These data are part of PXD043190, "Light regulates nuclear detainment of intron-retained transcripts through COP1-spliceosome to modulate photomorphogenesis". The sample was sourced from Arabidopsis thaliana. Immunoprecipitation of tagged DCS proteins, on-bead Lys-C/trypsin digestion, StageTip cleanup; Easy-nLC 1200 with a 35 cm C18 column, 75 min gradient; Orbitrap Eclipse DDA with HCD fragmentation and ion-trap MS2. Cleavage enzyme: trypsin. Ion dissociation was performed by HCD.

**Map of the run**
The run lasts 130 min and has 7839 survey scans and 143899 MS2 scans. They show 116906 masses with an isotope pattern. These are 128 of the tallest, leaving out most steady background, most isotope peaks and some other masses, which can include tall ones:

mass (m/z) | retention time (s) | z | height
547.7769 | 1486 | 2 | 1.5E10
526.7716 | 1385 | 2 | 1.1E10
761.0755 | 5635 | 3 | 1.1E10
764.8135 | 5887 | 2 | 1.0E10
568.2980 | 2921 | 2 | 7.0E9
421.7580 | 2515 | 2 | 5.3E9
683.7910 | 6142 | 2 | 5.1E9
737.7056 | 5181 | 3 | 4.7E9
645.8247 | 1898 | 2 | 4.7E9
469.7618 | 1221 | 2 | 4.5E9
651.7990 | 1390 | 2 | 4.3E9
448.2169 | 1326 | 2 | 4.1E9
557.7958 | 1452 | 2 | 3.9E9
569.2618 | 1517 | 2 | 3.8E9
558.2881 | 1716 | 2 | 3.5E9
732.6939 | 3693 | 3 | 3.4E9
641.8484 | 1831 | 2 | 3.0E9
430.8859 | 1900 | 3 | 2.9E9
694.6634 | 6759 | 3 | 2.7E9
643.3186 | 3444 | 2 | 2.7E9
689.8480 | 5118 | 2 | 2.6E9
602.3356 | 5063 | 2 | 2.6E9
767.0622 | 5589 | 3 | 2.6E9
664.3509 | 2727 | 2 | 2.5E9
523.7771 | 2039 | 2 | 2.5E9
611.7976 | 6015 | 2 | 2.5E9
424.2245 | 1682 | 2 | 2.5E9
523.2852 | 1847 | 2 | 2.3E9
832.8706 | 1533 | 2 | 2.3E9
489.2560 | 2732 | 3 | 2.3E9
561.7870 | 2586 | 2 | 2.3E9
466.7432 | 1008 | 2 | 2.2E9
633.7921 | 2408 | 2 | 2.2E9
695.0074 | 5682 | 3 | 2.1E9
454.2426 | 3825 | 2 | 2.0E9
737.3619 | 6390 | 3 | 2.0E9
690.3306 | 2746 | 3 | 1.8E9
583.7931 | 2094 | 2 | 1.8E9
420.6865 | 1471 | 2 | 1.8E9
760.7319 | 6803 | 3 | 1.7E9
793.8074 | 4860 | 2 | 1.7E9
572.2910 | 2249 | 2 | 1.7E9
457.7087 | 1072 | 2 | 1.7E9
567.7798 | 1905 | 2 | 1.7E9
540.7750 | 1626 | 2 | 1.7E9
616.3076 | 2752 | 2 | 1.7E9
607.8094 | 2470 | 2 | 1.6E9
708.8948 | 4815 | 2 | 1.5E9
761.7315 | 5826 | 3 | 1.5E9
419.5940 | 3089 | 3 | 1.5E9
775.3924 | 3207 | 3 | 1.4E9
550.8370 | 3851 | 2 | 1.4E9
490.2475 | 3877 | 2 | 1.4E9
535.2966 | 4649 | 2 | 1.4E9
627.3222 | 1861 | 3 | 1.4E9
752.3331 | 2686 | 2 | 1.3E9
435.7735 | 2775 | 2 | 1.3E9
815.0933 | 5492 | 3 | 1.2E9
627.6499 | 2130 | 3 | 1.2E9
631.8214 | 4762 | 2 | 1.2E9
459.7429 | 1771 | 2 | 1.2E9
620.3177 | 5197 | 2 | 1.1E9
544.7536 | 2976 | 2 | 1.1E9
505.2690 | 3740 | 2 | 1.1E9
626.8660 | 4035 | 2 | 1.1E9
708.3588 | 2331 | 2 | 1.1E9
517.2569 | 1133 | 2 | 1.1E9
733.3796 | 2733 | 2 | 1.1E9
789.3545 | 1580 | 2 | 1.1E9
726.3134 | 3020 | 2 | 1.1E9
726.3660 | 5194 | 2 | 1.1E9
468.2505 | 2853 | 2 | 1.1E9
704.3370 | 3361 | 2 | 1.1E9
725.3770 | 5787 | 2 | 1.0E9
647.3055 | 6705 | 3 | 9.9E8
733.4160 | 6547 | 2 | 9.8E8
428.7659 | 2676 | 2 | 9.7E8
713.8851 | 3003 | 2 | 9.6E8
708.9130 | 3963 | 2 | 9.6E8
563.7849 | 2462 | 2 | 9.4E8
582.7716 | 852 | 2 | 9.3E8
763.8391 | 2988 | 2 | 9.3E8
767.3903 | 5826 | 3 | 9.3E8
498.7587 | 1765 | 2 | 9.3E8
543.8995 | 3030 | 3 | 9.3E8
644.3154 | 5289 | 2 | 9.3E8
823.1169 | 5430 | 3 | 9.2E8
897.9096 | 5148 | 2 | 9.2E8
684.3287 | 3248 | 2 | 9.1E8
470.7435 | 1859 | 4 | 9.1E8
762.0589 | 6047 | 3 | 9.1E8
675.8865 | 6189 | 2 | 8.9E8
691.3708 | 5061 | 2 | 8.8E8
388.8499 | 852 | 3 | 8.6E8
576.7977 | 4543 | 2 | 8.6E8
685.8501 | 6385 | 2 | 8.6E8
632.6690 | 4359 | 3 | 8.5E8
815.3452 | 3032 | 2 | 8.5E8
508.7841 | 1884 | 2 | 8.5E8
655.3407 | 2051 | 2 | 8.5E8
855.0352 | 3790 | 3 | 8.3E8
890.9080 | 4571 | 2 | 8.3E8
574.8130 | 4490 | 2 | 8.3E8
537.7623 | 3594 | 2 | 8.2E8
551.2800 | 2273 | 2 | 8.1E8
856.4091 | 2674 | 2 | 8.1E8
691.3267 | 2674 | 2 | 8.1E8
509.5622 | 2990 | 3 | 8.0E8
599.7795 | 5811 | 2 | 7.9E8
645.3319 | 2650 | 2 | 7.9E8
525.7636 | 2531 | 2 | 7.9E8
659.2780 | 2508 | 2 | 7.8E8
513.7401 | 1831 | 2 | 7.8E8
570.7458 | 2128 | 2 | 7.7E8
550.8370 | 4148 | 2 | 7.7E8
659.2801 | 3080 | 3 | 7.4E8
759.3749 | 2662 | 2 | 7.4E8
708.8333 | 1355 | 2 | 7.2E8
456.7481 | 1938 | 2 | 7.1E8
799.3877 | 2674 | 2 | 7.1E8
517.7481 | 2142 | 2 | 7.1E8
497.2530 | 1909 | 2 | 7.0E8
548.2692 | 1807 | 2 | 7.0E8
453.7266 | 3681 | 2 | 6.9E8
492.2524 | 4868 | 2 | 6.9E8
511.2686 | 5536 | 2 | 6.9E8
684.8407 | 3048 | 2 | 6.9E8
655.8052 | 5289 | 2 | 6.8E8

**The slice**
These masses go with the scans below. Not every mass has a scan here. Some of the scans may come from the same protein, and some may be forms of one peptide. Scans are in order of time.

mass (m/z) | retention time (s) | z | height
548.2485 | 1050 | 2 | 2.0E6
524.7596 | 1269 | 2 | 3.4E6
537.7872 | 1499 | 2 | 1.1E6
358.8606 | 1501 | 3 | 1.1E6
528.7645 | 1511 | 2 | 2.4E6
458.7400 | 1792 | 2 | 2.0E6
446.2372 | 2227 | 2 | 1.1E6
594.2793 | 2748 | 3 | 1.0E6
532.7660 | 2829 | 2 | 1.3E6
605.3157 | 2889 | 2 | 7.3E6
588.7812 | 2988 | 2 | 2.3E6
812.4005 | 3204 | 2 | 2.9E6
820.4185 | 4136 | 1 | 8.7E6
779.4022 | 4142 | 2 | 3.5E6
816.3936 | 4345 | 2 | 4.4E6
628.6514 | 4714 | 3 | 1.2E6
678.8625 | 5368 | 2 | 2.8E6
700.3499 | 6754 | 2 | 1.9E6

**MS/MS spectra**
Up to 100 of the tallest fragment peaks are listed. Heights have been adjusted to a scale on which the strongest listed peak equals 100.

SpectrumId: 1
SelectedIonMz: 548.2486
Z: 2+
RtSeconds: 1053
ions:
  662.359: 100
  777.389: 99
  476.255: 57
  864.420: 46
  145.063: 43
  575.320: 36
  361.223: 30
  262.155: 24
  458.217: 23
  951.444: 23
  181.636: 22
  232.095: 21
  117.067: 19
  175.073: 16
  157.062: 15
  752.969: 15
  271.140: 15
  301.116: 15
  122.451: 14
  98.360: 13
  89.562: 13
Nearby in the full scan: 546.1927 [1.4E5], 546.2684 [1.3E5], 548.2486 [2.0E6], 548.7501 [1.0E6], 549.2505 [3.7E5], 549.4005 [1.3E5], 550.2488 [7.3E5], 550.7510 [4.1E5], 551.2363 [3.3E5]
Fragment assignments: a2 (117.067); b2 (145.063); internal SS-H2O (157.062); internal SS (175.073); b3 (232.095); y2 (262.155); b4-H2O (301.116); y3 (361.223); y4 (476.255); y5 (575.320); y6 (662.359); y7 (777.389); y8 (864.420); y9 (951.444)
Suggested sequence: SGSSDSVDVSR - confident, 99%

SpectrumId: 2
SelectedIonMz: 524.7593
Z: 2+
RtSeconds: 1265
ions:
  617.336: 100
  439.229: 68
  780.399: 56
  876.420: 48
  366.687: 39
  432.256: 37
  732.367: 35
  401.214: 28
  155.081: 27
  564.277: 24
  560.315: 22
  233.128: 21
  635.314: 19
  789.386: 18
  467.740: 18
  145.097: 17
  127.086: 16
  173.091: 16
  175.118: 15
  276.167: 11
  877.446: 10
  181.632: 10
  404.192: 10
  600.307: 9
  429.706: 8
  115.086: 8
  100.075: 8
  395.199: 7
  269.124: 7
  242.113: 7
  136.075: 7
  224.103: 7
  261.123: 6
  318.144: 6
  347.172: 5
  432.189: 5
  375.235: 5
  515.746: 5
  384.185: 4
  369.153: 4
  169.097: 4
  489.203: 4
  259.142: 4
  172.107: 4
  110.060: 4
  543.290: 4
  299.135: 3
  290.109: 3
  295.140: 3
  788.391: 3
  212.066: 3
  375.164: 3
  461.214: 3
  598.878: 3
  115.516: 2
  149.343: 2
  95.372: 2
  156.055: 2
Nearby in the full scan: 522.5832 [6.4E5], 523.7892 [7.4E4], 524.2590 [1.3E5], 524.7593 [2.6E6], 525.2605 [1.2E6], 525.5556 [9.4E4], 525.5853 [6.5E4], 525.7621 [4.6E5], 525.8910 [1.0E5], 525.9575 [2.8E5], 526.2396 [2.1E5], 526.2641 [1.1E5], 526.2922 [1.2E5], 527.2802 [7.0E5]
Fragment assignments: internal GP-CO (127.086); Imm-Y (136.075); internal GP (155.081); y1 (175.118); internal PY-CO (233.128); y2-NH3 (259.142); internal PY (261.123); b4 (269.124); y2 (276.167); internal GPY (318.144); internal GGPY (375.164); y3 (375.235); a5 (404.192); b5 (432.189); y4 (432.256); y8^2 (439.229); y9^2 (467.740); y5-NH3 (543.290); y5 (560.315); y6-NH3 (600.307); y6 (617.336); y7 (780.399); y8 (877.446)
Suggested sequence: GGGPYGQGVTR - confident, 99%

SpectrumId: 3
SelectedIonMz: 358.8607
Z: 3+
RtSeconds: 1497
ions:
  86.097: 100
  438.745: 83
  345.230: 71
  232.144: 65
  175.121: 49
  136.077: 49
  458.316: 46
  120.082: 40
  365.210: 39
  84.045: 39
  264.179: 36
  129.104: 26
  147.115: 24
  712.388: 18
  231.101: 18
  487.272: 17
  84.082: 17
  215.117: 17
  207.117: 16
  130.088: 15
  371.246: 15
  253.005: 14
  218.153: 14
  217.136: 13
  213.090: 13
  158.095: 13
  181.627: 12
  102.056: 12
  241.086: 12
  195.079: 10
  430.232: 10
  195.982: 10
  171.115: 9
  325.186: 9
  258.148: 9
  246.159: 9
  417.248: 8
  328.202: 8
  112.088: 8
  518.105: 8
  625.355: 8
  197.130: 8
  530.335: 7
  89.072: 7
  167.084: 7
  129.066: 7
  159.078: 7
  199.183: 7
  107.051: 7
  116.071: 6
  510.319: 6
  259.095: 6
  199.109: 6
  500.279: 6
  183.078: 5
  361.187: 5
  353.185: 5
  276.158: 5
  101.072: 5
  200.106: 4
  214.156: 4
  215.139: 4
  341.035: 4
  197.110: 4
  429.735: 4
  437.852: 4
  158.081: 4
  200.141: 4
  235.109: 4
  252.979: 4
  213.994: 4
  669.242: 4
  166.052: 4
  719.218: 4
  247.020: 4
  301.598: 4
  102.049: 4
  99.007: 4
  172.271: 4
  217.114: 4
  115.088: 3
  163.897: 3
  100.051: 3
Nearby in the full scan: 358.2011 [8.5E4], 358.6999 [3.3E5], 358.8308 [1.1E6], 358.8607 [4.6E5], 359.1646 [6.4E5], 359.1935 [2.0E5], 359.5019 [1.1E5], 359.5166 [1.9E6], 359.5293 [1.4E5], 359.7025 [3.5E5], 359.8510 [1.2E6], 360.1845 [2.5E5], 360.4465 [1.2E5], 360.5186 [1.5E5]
Fragment assignments: Imm-R-NH3 (112.088); Imm-F (120.082); y1-NH3 (158.095); a2 (171.115); y1 (175.121); b2 (199.109); y4^2 (264.179); y8^3 (325.186); y6^2 (365.210); y3 (371.246); y7-NH3^2 (430.232); y7^2 (438.745); y8^2 (487.272); y4-NH3 (510.319); y5-NH3 (625.355); y6-NH3 (712.388)
Suggested sequence: TPFSDRPVR - fairly confident, 95%

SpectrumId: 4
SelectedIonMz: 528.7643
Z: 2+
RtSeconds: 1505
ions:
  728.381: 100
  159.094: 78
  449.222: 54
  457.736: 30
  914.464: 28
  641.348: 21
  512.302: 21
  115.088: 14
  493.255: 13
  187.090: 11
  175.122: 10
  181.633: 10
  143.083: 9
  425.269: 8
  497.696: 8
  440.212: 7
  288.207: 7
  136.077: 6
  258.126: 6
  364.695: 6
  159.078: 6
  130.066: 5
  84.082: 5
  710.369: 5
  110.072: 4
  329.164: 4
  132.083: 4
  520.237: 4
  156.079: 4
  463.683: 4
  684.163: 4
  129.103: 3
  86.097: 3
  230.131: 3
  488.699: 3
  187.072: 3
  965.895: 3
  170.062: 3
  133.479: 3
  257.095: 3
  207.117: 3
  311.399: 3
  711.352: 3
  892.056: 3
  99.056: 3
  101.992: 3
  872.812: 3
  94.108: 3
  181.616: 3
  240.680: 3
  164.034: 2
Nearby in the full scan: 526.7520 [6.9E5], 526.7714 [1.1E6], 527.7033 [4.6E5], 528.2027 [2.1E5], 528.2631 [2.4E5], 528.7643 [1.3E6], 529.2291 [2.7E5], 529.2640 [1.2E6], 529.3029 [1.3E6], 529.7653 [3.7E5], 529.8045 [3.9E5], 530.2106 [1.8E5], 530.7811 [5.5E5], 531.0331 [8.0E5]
Fragment assignments: Imm-L/I (86.097); Imm-H (110.072); a2 (115.088); b2 (143.083); Imm-W (159.094); y1 (175.122); internal AW-CO (230.131); internal AW (258.126); y2 (288.207); b3 (329.164); y6^2 (364.695); y3 (425.269); y7-NH3^2 (449.222); y7^2 (457.736); y8^2 (493.255); y4 (512.302); y5 (641.348); y6-H2O (710.369); y6-NH3 (711.352); y6 (728.381); y7 (914.464)
Suggested sequence: AAWSESHIR - confident, 99%

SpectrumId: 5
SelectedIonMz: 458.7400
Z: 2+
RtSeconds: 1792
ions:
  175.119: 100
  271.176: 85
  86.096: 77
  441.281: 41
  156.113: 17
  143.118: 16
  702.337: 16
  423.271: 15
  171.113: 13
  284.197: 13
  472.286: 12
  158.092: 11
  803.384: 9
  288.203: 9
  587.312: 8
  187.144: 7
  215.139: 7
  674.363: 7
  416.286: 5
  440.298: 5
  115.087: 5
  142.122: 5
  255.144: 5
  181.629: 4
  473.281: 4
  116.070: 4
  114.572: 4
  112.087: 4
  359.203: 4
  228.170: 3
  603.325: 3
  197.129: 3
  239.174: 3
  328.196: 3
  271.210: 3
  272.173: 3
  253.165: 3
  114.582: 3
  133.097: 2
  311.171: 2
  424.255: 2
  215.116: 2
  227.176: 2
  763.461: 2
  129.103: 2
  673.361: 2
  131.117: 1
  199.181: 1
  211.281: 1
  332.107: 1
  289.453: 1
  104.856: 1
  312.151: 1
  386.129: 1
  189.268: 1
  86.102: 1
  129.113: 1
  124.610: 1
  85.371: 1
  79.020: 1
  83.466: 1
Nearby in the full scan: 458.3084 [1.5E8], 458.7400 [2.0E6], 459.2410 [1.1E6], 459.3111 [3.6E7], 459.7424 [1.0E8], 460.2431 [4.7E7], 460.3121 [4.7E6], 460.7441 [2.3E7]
Fragment assignments: Imm-L/I (86.096); Imm-R-NH3 (112.087); Imm-R (129.113); y1-NH3 (158.092); y1 (175.119); a2 (187.144); b2-H2O (197.129); b2 (215.139); y2-NH3 (255.144); y2 (272.173); b3-H2O (312.151); internal TDD (332.107); y3 (359.203); y4 (472.286); y5 (587.312); y6 (702.337); y7 (803.384)
Suggested sequence: LTDDISPR - confident, 99%

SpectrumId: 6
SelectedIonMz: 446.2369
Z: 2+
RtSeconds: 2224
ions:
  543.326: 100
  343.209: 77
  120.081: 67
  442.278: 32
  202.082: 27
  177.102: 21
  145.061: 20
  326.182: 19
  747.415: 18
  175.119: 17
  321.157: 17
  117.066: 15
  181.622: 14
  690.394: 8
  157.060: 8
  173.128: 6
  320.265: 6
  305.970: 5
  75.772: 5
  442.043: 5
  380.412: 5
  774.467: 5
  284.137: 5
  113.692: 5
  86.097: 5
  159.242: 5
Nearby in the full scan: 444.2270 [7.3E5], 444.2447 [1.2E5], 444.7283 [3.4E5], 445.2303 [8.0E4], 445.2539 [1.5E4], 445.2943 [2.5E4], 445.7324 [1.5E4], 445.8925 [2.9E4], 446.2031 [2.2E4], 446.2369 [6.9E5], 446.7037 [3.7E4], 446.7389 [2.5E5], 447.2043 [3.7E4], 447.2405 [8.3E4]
Fragment assignments: a2 (117.066); Imm-F (120.081); b2 (145.061); y1 (175.119); b3 (202.082); y3-NH3 (326.182); y3 (343.209); y4 (442.278); y5 (543.326); y6 (690.394); y7 (747.415)
Suggested sequence: SGGFTVPAR - confident, 99%

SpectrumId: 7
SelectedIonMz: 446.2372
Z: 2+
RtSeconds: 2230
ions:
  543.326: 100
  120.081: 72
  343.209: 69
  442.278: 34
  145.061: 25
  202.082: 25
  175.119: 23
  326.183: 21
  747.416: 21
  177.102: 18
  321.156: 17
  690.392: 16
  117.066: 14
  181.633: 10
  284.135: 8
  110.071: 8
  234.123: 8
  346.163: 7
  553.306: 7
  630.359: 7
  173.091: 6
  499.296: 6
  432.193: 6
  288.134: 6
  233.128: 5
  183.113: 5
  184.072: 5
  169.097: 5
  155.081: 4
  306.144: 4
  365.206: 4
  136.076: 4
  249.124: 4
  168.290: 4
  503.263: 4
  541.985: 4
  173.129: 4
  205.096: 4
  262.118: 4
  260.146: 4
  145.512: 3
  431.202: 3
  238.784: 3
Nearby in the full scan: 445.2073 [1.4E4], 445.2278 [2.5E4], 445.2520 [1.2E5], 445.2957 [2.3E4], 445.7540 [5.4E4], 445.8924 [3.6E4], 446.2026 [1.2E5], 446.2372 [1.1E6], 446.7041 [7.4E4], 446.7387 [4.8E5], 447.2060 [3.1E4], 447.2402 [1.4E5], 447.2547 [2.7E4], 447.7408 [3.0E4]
Same precursor as scan 6 and at about the same time. The peaks in common include that scan's b2, b3, y1, y3, y4, y5, y6 and y7.
Fragment assignments: a2 (117.066); Imm-F (120.081); b2 (145.061); internal PA (169.097); y1 (175.119); internal GF-CO (177.102); b3-H2O (184.072); b3 (202.082); internal GF (205.096); internal FT (249.124); internal GGF (262.118); internal GFT-H2O (288.134); internal GFT (306.144); y3-NH3 (326.183); y3 (343.209); y7-H2O^2 (365.206); y4 (442.278); y5 (543.326); y6 (690.392); y7 (747.416)
Suggested sequence: SGGFTVPAR - confident, 99%

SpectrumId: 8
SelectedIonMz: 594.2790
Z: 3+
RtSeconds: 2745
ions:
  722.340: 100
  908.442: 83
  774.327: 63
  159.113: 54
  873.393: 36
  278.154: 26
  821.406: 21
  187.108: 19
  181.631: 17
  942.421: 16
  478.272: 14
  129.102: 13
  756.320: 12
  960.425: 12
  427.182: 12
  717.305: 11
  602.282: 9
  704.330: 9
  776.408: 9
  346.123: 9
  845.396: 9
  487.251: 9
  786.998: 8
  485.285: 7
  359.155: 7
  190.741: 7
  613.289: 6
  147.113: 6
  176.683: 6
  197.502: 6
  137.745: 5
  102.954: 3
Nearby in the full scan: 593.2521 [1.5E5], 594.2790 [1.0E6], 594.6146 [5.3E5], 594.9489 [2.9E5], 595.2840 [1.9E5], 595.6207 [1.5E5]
Fragment assignments: y1-H2O (129.102); y1 (147.113); internal VS-CO (159.113); internal VS (187.108); y2 (278.154); internal EDT (346.123); b6^2 (359.155); y4 (478.272); b4 (487.251); b5 (602.282); y6-H2O (704.330); b6 (717.305); y6 (722.340); b7-H2O (756.320); b7 (774.327); y7 (821.406); a8 (845.396); b8 (873.393); y8 (908.442); b9-H2O (942.421); b9 (960.425)
Suggested sequence: KEQTDDGVSVEDTVMK - confident, 99%

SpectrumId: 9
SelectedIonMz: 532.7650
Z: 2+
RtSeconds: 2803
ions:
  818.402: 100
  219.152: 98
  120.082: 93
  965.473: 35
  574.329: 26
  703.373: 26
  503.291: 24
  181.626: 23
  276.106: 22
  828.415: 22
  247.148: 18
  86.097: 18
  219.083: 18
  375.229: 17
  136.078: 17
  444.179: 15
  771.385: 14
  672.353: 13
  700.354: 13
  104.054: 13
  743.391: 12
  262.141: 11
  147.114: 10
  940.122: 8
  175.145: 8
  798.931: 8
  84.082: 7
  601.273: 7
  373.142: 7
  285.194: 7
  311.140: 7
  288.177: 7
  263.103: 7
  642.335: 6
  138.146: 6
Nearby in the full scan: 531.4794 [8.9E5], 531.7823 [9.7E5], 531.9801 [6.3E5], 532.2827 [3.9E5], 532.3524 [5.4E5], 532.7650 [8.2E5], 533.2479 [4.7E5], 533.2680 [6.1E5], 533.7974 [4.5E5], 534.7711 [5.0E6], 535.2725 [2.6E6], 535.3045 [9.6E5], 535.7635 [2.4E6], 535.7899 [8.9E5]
Fragment assignments: Imm-K-NH3 (84.082); Imm-L/I (86.097); Imm-F (120.082); y1 (147.114); a2 (219.152); b2 (247.148); y2 (262.141); internal DEAG (373.142); y3 (375.229); y5 (503.291); y6 (574.329); b6-H2O (601.273); y7 (703.373); y8 (818.402); y9 (965.473)
Suggested sequence: VFDEAGALDK - confident, 99%

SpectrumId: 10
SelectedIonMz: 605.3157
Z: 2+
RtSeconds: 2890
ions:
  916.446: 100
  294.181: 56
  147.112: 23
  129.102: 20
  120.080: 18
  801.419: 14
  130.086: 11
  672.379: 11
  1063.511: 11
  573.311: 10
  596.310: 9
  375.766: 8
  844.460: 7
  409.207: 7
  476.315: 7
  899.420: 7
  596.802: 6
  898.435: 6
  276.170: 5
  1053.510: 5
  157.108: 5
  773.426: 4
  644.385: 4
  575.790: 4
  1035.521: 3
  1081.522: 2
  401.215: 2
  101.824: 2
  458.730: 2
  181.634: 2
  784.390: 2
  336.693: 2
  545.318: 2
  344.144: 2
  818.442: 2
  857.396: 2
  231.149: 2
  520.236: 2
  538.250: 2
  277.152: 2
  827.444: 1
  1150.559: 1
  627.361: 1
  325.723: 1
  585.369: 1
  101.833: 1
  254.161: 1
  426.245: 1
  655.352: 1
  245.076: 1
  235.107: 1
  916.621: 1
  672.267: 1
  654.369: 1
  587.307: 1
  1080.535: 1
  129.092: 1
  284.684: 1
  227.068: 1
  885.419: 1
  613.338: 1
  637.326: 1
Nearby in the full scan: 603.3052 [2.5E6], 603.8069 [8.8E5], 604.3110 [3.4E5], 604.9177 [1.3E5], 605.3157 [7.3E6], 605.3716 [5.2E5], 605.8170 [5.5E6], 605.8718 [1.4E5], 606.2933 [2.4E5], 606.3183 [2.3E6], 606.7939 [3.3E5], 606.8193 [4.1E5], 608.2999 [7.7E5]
Fragment assignments: Imm-F (120.080); y1-H2O (129.102); y1-NH3 (130.086); y1 (147.112); internal ED (245.076); b2 (254.161); y2-H2O (276.170); y2-NH3 (277.152); y2 (294.181); b6^2 (336.693); internal VED (344.144); b7^2 (401.215); y3 (409.207); b4 (426.245); b8^2 (458.730); y4-H2O (520.236); y4 (538.250); a5 (545.318); b5 (573.311); parent-H2O^2 (596.310); parent-NH3^2 (596.802); y5 (637.326); a6 (644.385); b6-H2O (654.369); b6-NH3 (655.352); b6 (672.379); a7 (773.426); y6 (784.390); b7 (801.419); y7 (885.419); b8-H2O (898.435); b8-NH3 (899.420); b8 (916.446); y9-H2O (1035.521); y9 (1053.510); b9 (1063.511)
Suggested sequence: RPATFVEDFK - confident, 99%

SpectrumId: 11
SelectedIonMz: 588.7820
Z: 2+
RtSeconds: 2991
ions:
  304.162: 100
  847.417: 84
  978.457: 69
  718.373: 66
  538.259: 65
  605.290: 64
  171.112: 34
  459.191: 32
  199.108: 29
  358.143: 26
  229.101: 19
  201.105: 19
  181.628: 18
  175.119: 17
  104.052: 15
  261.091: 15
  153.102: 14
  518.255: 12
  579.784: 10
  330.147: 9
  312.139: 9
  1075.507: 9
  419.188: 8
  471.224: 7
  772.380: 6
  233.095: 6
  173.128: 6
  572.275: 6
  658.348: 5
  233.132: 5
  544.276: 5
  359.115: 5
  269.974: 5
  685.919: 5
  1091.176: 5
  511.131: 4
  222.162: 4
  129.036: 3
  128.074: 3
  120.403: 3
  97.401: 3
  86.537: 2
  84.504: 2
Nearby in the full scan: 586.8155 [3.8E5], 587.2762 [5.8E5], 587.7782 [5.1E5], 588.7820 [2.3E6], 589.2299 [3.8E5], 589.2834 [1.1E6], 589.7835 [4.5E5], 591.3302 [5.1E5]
Fragment assignments: Imm-M (104.052); a2 (171.112); y1 (175.119); b2 (199.108); internal PM-CO (201.105); internal PM (229.101); internal ME-CO (233.095); internal ME (261.091); y2 (304.162); b3-H2O (312.139); b3 (330.147); internal PME (358.143); y3 (419.188); b4 (459.191); internal PMEI (471.224); y4 (518.255); y9^2 (538.259); a5 (544.276); b5 (572.275); y5 (605.290); y6 (718.373); y7 (847.417); y8 (978.457); y9 (1075.507)
Suggested sequence: TPMEISVDER - confident, 99%

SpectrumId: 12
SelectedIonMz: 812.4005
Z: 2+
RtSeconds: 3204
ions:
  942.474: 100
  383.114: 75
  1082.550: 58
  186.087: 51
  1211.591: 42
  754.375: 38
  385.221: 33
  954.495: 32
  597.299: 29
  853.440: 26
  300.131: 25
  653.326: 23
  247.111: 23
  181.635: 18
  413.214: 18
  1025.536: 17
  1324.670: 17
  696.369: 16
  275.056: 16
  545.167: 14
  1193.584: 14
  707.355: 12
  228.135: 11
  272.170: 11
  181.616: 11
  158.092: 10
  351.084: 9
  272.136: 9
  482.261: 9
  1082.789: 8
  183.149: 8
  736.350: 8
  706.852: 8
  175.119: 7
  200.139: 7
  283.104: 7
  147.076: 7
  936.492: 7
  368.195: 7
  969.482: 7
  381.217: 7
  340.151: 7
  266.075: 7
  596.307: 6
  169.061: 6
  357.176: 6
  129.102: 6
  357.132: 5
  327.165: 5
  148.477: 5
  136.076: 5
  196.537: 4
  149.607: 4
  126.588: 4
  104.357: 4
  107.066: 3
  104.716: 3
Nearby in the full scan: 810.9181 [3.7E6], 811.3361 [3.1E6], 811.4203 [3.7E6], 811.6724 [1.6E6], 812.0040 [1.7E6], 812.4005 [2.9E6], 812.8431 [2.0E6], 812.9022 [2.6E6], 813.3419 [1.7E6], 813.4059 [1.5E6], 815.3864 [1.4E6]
Fragment assignments: y1-H2O (129.102); a2 (158.092); b2-NH3 (169.061); b2 (186.087); internal NL-CO (200.139); internal NL (228.135); a3 (272.136); b3-NH3 (283.104); b3 (300.131); internal NLE (357.176); y3 (381.217); a4 (385.221); b4 (413.214); y4 (482.261); y5 (596.307); y12-H2O^2 (597.299); y6 (653.326); y7 (754.375); y8 (853.440); y9 (954.495); y10 (1025.536); y11 (1082.550); y12-H2O (1193.584); y12 (1211.591); y13 (1324.670)
Suggested sequence: NANLEGATVTGNTSFK - confident, 99%

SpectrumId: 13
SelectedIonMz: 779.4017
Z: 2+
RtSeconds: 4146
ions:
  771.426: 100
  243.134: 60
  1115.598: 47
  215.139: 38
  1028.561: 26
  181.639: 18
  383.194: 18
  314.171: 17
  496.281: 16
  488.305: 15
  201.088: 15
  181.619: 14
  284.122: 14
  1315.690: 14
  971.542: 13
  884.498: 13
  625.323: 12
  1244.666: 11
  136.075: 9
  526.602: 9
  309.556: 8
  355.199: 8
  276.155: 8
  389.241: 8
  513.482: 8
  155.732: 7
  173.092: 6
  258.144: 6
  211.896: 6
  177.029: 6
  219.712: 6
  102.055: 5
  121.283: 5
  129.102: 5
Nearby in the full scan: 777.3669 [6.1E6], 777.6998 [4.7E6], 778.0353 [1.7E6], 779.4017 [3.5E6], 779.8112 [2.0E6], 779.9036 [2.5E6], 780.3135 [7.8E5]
Fragment assignments: Imm-E (102.055); y1-H2O (129.102); internal EA-CO (173.092); internal EA (201.088); a2 (215.139); b2 (243.134); y2-H2O (258.144); y2 (276.155); internal PAD (284.122); b3 (314.171); internal GSLP (355.199); internal PADV (383.194); y3 (389.241); y4 (488.305); internal PADVIE (625.323); y7 (771.426); y8 (884.498); y9 (971.542); y10 (1028.561); y11 (1115.598); y13 (1315.690)
Suggested sequence: LEAESGSLPADVIEK - confident, 99%

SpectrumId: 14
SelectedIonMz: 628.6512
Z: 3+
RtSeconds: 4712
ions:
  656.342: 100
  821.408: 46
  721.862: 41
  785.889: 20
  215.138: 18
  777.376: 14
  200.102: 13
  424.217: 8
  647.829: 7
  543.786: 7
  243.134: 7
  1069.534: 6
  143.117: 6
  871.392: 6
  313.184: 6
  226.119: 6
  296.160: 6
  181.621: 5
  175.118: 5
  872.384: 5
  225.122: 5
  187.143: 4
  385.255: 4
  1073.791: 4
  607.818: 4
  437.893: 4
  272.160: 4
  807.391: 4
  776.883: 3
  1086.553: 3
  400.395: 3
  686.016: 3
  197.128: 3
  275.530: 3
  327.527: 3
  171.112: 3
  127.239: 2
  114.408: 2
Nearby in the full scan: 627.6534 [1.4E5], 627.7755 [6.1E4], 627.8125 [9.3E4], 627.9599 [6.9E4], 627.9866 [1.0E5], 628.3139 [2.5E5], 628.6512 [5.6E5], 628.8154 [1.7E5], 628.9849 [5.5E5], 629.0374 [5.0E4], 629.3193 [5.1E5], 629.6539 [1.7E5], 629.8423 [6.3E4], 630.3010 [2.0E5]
Fragment assignments: y1 (175.118); internal AQ (200.102); a2 (215.138); b2-H2O (225.122); internal PQ (226.119); b2 (243.134); b3-H2O (296.160); internal LAQ (313.184); y3 (385.255); b4-H2O (424.217); y8^2 (543.786); y9^2 (607.818); y10-NH3^2 (647.829); y10^2 (656.342); y11^2 (721.862); y12-H2O^2 (776.883); y12-NH3^2 (777.376); y12^2 (785.889); y13^2 (821.408); y8-NH3 (1069.534); y8 (1086.553)
Suggested sequence: ELAQMPQWTEERPLR - confident, 99%

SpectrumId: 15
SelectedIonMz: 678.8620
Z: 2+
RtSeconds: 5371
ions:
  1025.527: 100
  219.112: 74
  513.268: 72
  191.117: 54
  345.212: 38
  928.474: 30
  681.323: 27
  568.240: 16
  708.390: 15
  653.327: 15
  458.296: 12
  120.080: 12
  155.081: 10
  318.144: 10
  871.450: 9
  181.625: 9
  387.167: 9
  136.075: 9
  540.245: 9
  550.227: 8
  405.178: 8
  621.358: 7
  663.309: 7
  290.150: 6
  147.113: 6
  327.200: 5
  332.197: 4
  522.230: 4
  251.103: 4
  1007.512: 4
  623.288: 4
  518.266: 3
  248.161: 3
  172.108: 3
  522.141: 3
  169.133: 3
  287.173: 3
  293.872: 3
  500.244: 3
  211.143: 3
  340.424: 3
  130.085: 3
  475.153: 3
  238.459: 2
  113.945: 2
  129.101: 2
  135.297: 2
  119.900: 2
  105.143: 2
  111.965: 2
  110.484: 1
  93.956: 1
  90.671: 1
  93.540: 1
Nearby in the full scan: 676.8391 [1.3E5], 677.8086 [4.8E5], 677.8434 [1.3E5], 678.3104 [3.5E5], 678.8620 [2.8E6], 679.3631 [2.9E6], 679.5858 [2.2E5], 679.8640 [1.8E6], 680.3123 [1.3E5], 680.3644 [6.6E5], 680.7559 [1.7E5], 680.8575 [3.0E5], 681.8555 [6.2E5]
Fragment assignments: Imm-F (120.080); y1-H2O (129.101); y1-NH3 (130.085); Imm-Y (136.075); y1 (147.113); internal PG (155.081); a2 (191.117); internal IP (211.143); b2 (219.112); y2 (248.161); internal YS (251.103); internal PGY (318.144); y3-H2O (327.200); b3 (332.197); y3 (345.212); internal PGYS (405.178); y4 (458.296); y9^2 (513.268); internal PGYSY (568.240); y5 (621.358); internal PGYSYL (681.323); y6 (708.390); y7 (871.450); y8 (928.474); y9-H2O (1007.512); y9 (1025.527)
Suggested sequence: AFIPGYSYLPTK - confident, 99%

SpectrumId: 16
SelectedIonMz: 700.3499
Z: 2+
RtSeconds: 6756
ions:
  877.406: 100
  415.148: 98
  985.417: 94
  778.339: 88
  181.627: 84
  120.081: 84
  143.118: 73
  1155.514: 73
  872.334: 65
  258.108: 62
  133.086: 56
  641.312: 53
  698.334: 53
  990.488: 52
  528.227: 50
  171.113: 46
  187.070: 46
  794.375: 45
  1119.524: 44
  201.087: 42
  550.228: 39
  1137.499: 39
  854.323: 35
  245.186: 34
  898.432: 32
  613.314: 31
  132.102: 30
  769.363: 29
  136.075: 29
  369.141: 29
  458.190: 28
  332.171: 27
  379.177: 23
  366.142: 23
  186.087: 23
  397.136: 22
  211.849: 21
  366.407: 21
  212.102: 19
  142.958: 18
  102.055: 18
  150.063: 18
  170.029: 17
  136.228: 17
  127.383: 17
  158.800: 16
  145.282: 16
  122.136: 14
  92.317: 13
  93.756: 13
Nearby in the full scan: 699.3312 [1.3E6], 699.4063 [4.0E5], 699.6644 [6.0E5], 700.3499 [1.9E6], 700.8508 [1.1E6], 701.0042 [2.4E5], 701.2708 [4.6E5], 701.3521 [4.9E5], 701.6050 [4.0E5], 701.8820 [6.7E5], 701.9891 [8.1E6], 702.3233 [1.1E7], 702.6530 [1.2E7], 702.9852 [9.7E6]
Fragment assignments: a1 (102.055); y1 (132.102); b2 (201.087); y2 (245.186); b3 (258.108); b4-H2O (369.141); internal PSDD (415.148); b5 (458.190); internal PSDDL (528.227); internal PSDDLL (641.312); b9-H2O (854.323); b9 (872.334); b10 (985.417); b12-H2O (1137.499); b12 (1155.514)
Suggested sequence: EAGEAPSDDLLGIL - confident, 99%

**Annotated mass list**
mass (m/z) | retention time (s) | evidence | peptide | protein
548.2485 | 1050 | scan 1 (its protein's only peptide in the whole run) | SGSSDSVDVSR | hypothetical protein (A0A178VTI1) (rests on one peptide)
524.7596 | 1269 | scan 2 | GGGPYGQGVTR | At2g44920
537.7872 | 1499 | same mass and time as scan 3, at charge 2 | TPFSDRPVR | DEK3
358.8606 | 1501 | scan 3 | TPFSDRPVR | DEK3
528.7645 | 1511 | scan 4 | AAWSESHIR | XTH6
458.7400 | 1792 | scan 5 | LTDDISPR | CYP72A15
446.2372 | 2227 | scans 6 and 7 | SGGFTVPAR | PU1
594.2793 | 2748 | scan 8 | KEQTDDGVSVEDTVMK | DEK3
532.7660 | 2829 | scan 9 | VFDEAGALDK | PYR4
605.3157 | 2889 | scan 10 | RPATFVEDFK | XTH6
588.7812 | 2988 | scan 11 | TPMEISVDER | PU1
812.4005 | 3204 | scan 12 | NANLEGATVTGNTSFK | At2g44920
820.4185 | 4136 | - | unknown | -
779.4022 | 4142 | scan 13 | LEAESGSLPADVIEK | PU1
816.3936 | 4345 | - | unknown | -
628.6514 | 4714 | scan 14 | ELAQMPQWTEERPLR | HISN1B
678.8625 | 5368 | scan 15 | AFIPGYSYLPTK | CYP72A15 (or a close relative)
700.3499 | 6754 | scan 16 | EAGEAPSDDLLGIL | CYP72A15 (or a close relative)

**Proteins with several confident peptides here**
- Scans 2 and 12: 2 peptides of Thylakoid lumenal 15 kDa protein 1, chloroplastic (At2g44920, O22160). These scans cover residues 84-94 and 165-180 of its 224 residues.
- Scans 3 and 8: 2 peptides of DEK domain-containing chromatin-associated protein 3 (DEK3, Q9SUA1). These scans cover residues 112-127 and 313-321 of its 763 residues.
- Scans 4 and 10: 2 peptides of Probable xyloglucan endotransglucosylase/hydrolase protein 6 (XTH6, Q8LF99). These scans cover residues 31-49 of its 292 residues.
- Scans 5, 15 and 16: 3 peptides of Cytochrome P450 72A15 (CYP72A15, Q9LUC5). These scans cover residues 73-80, 242-253 and 281-294 of its 512 residues. 2 of the peptides could also come from a close relative.
- Scans 6, 7, 11 and 13: 3 peptides of Pullulanase 1, chloroplastic (PU1, Q8GTR4). These scans cover residues 135-149, 733-742 and 946-954 of its 965 residues.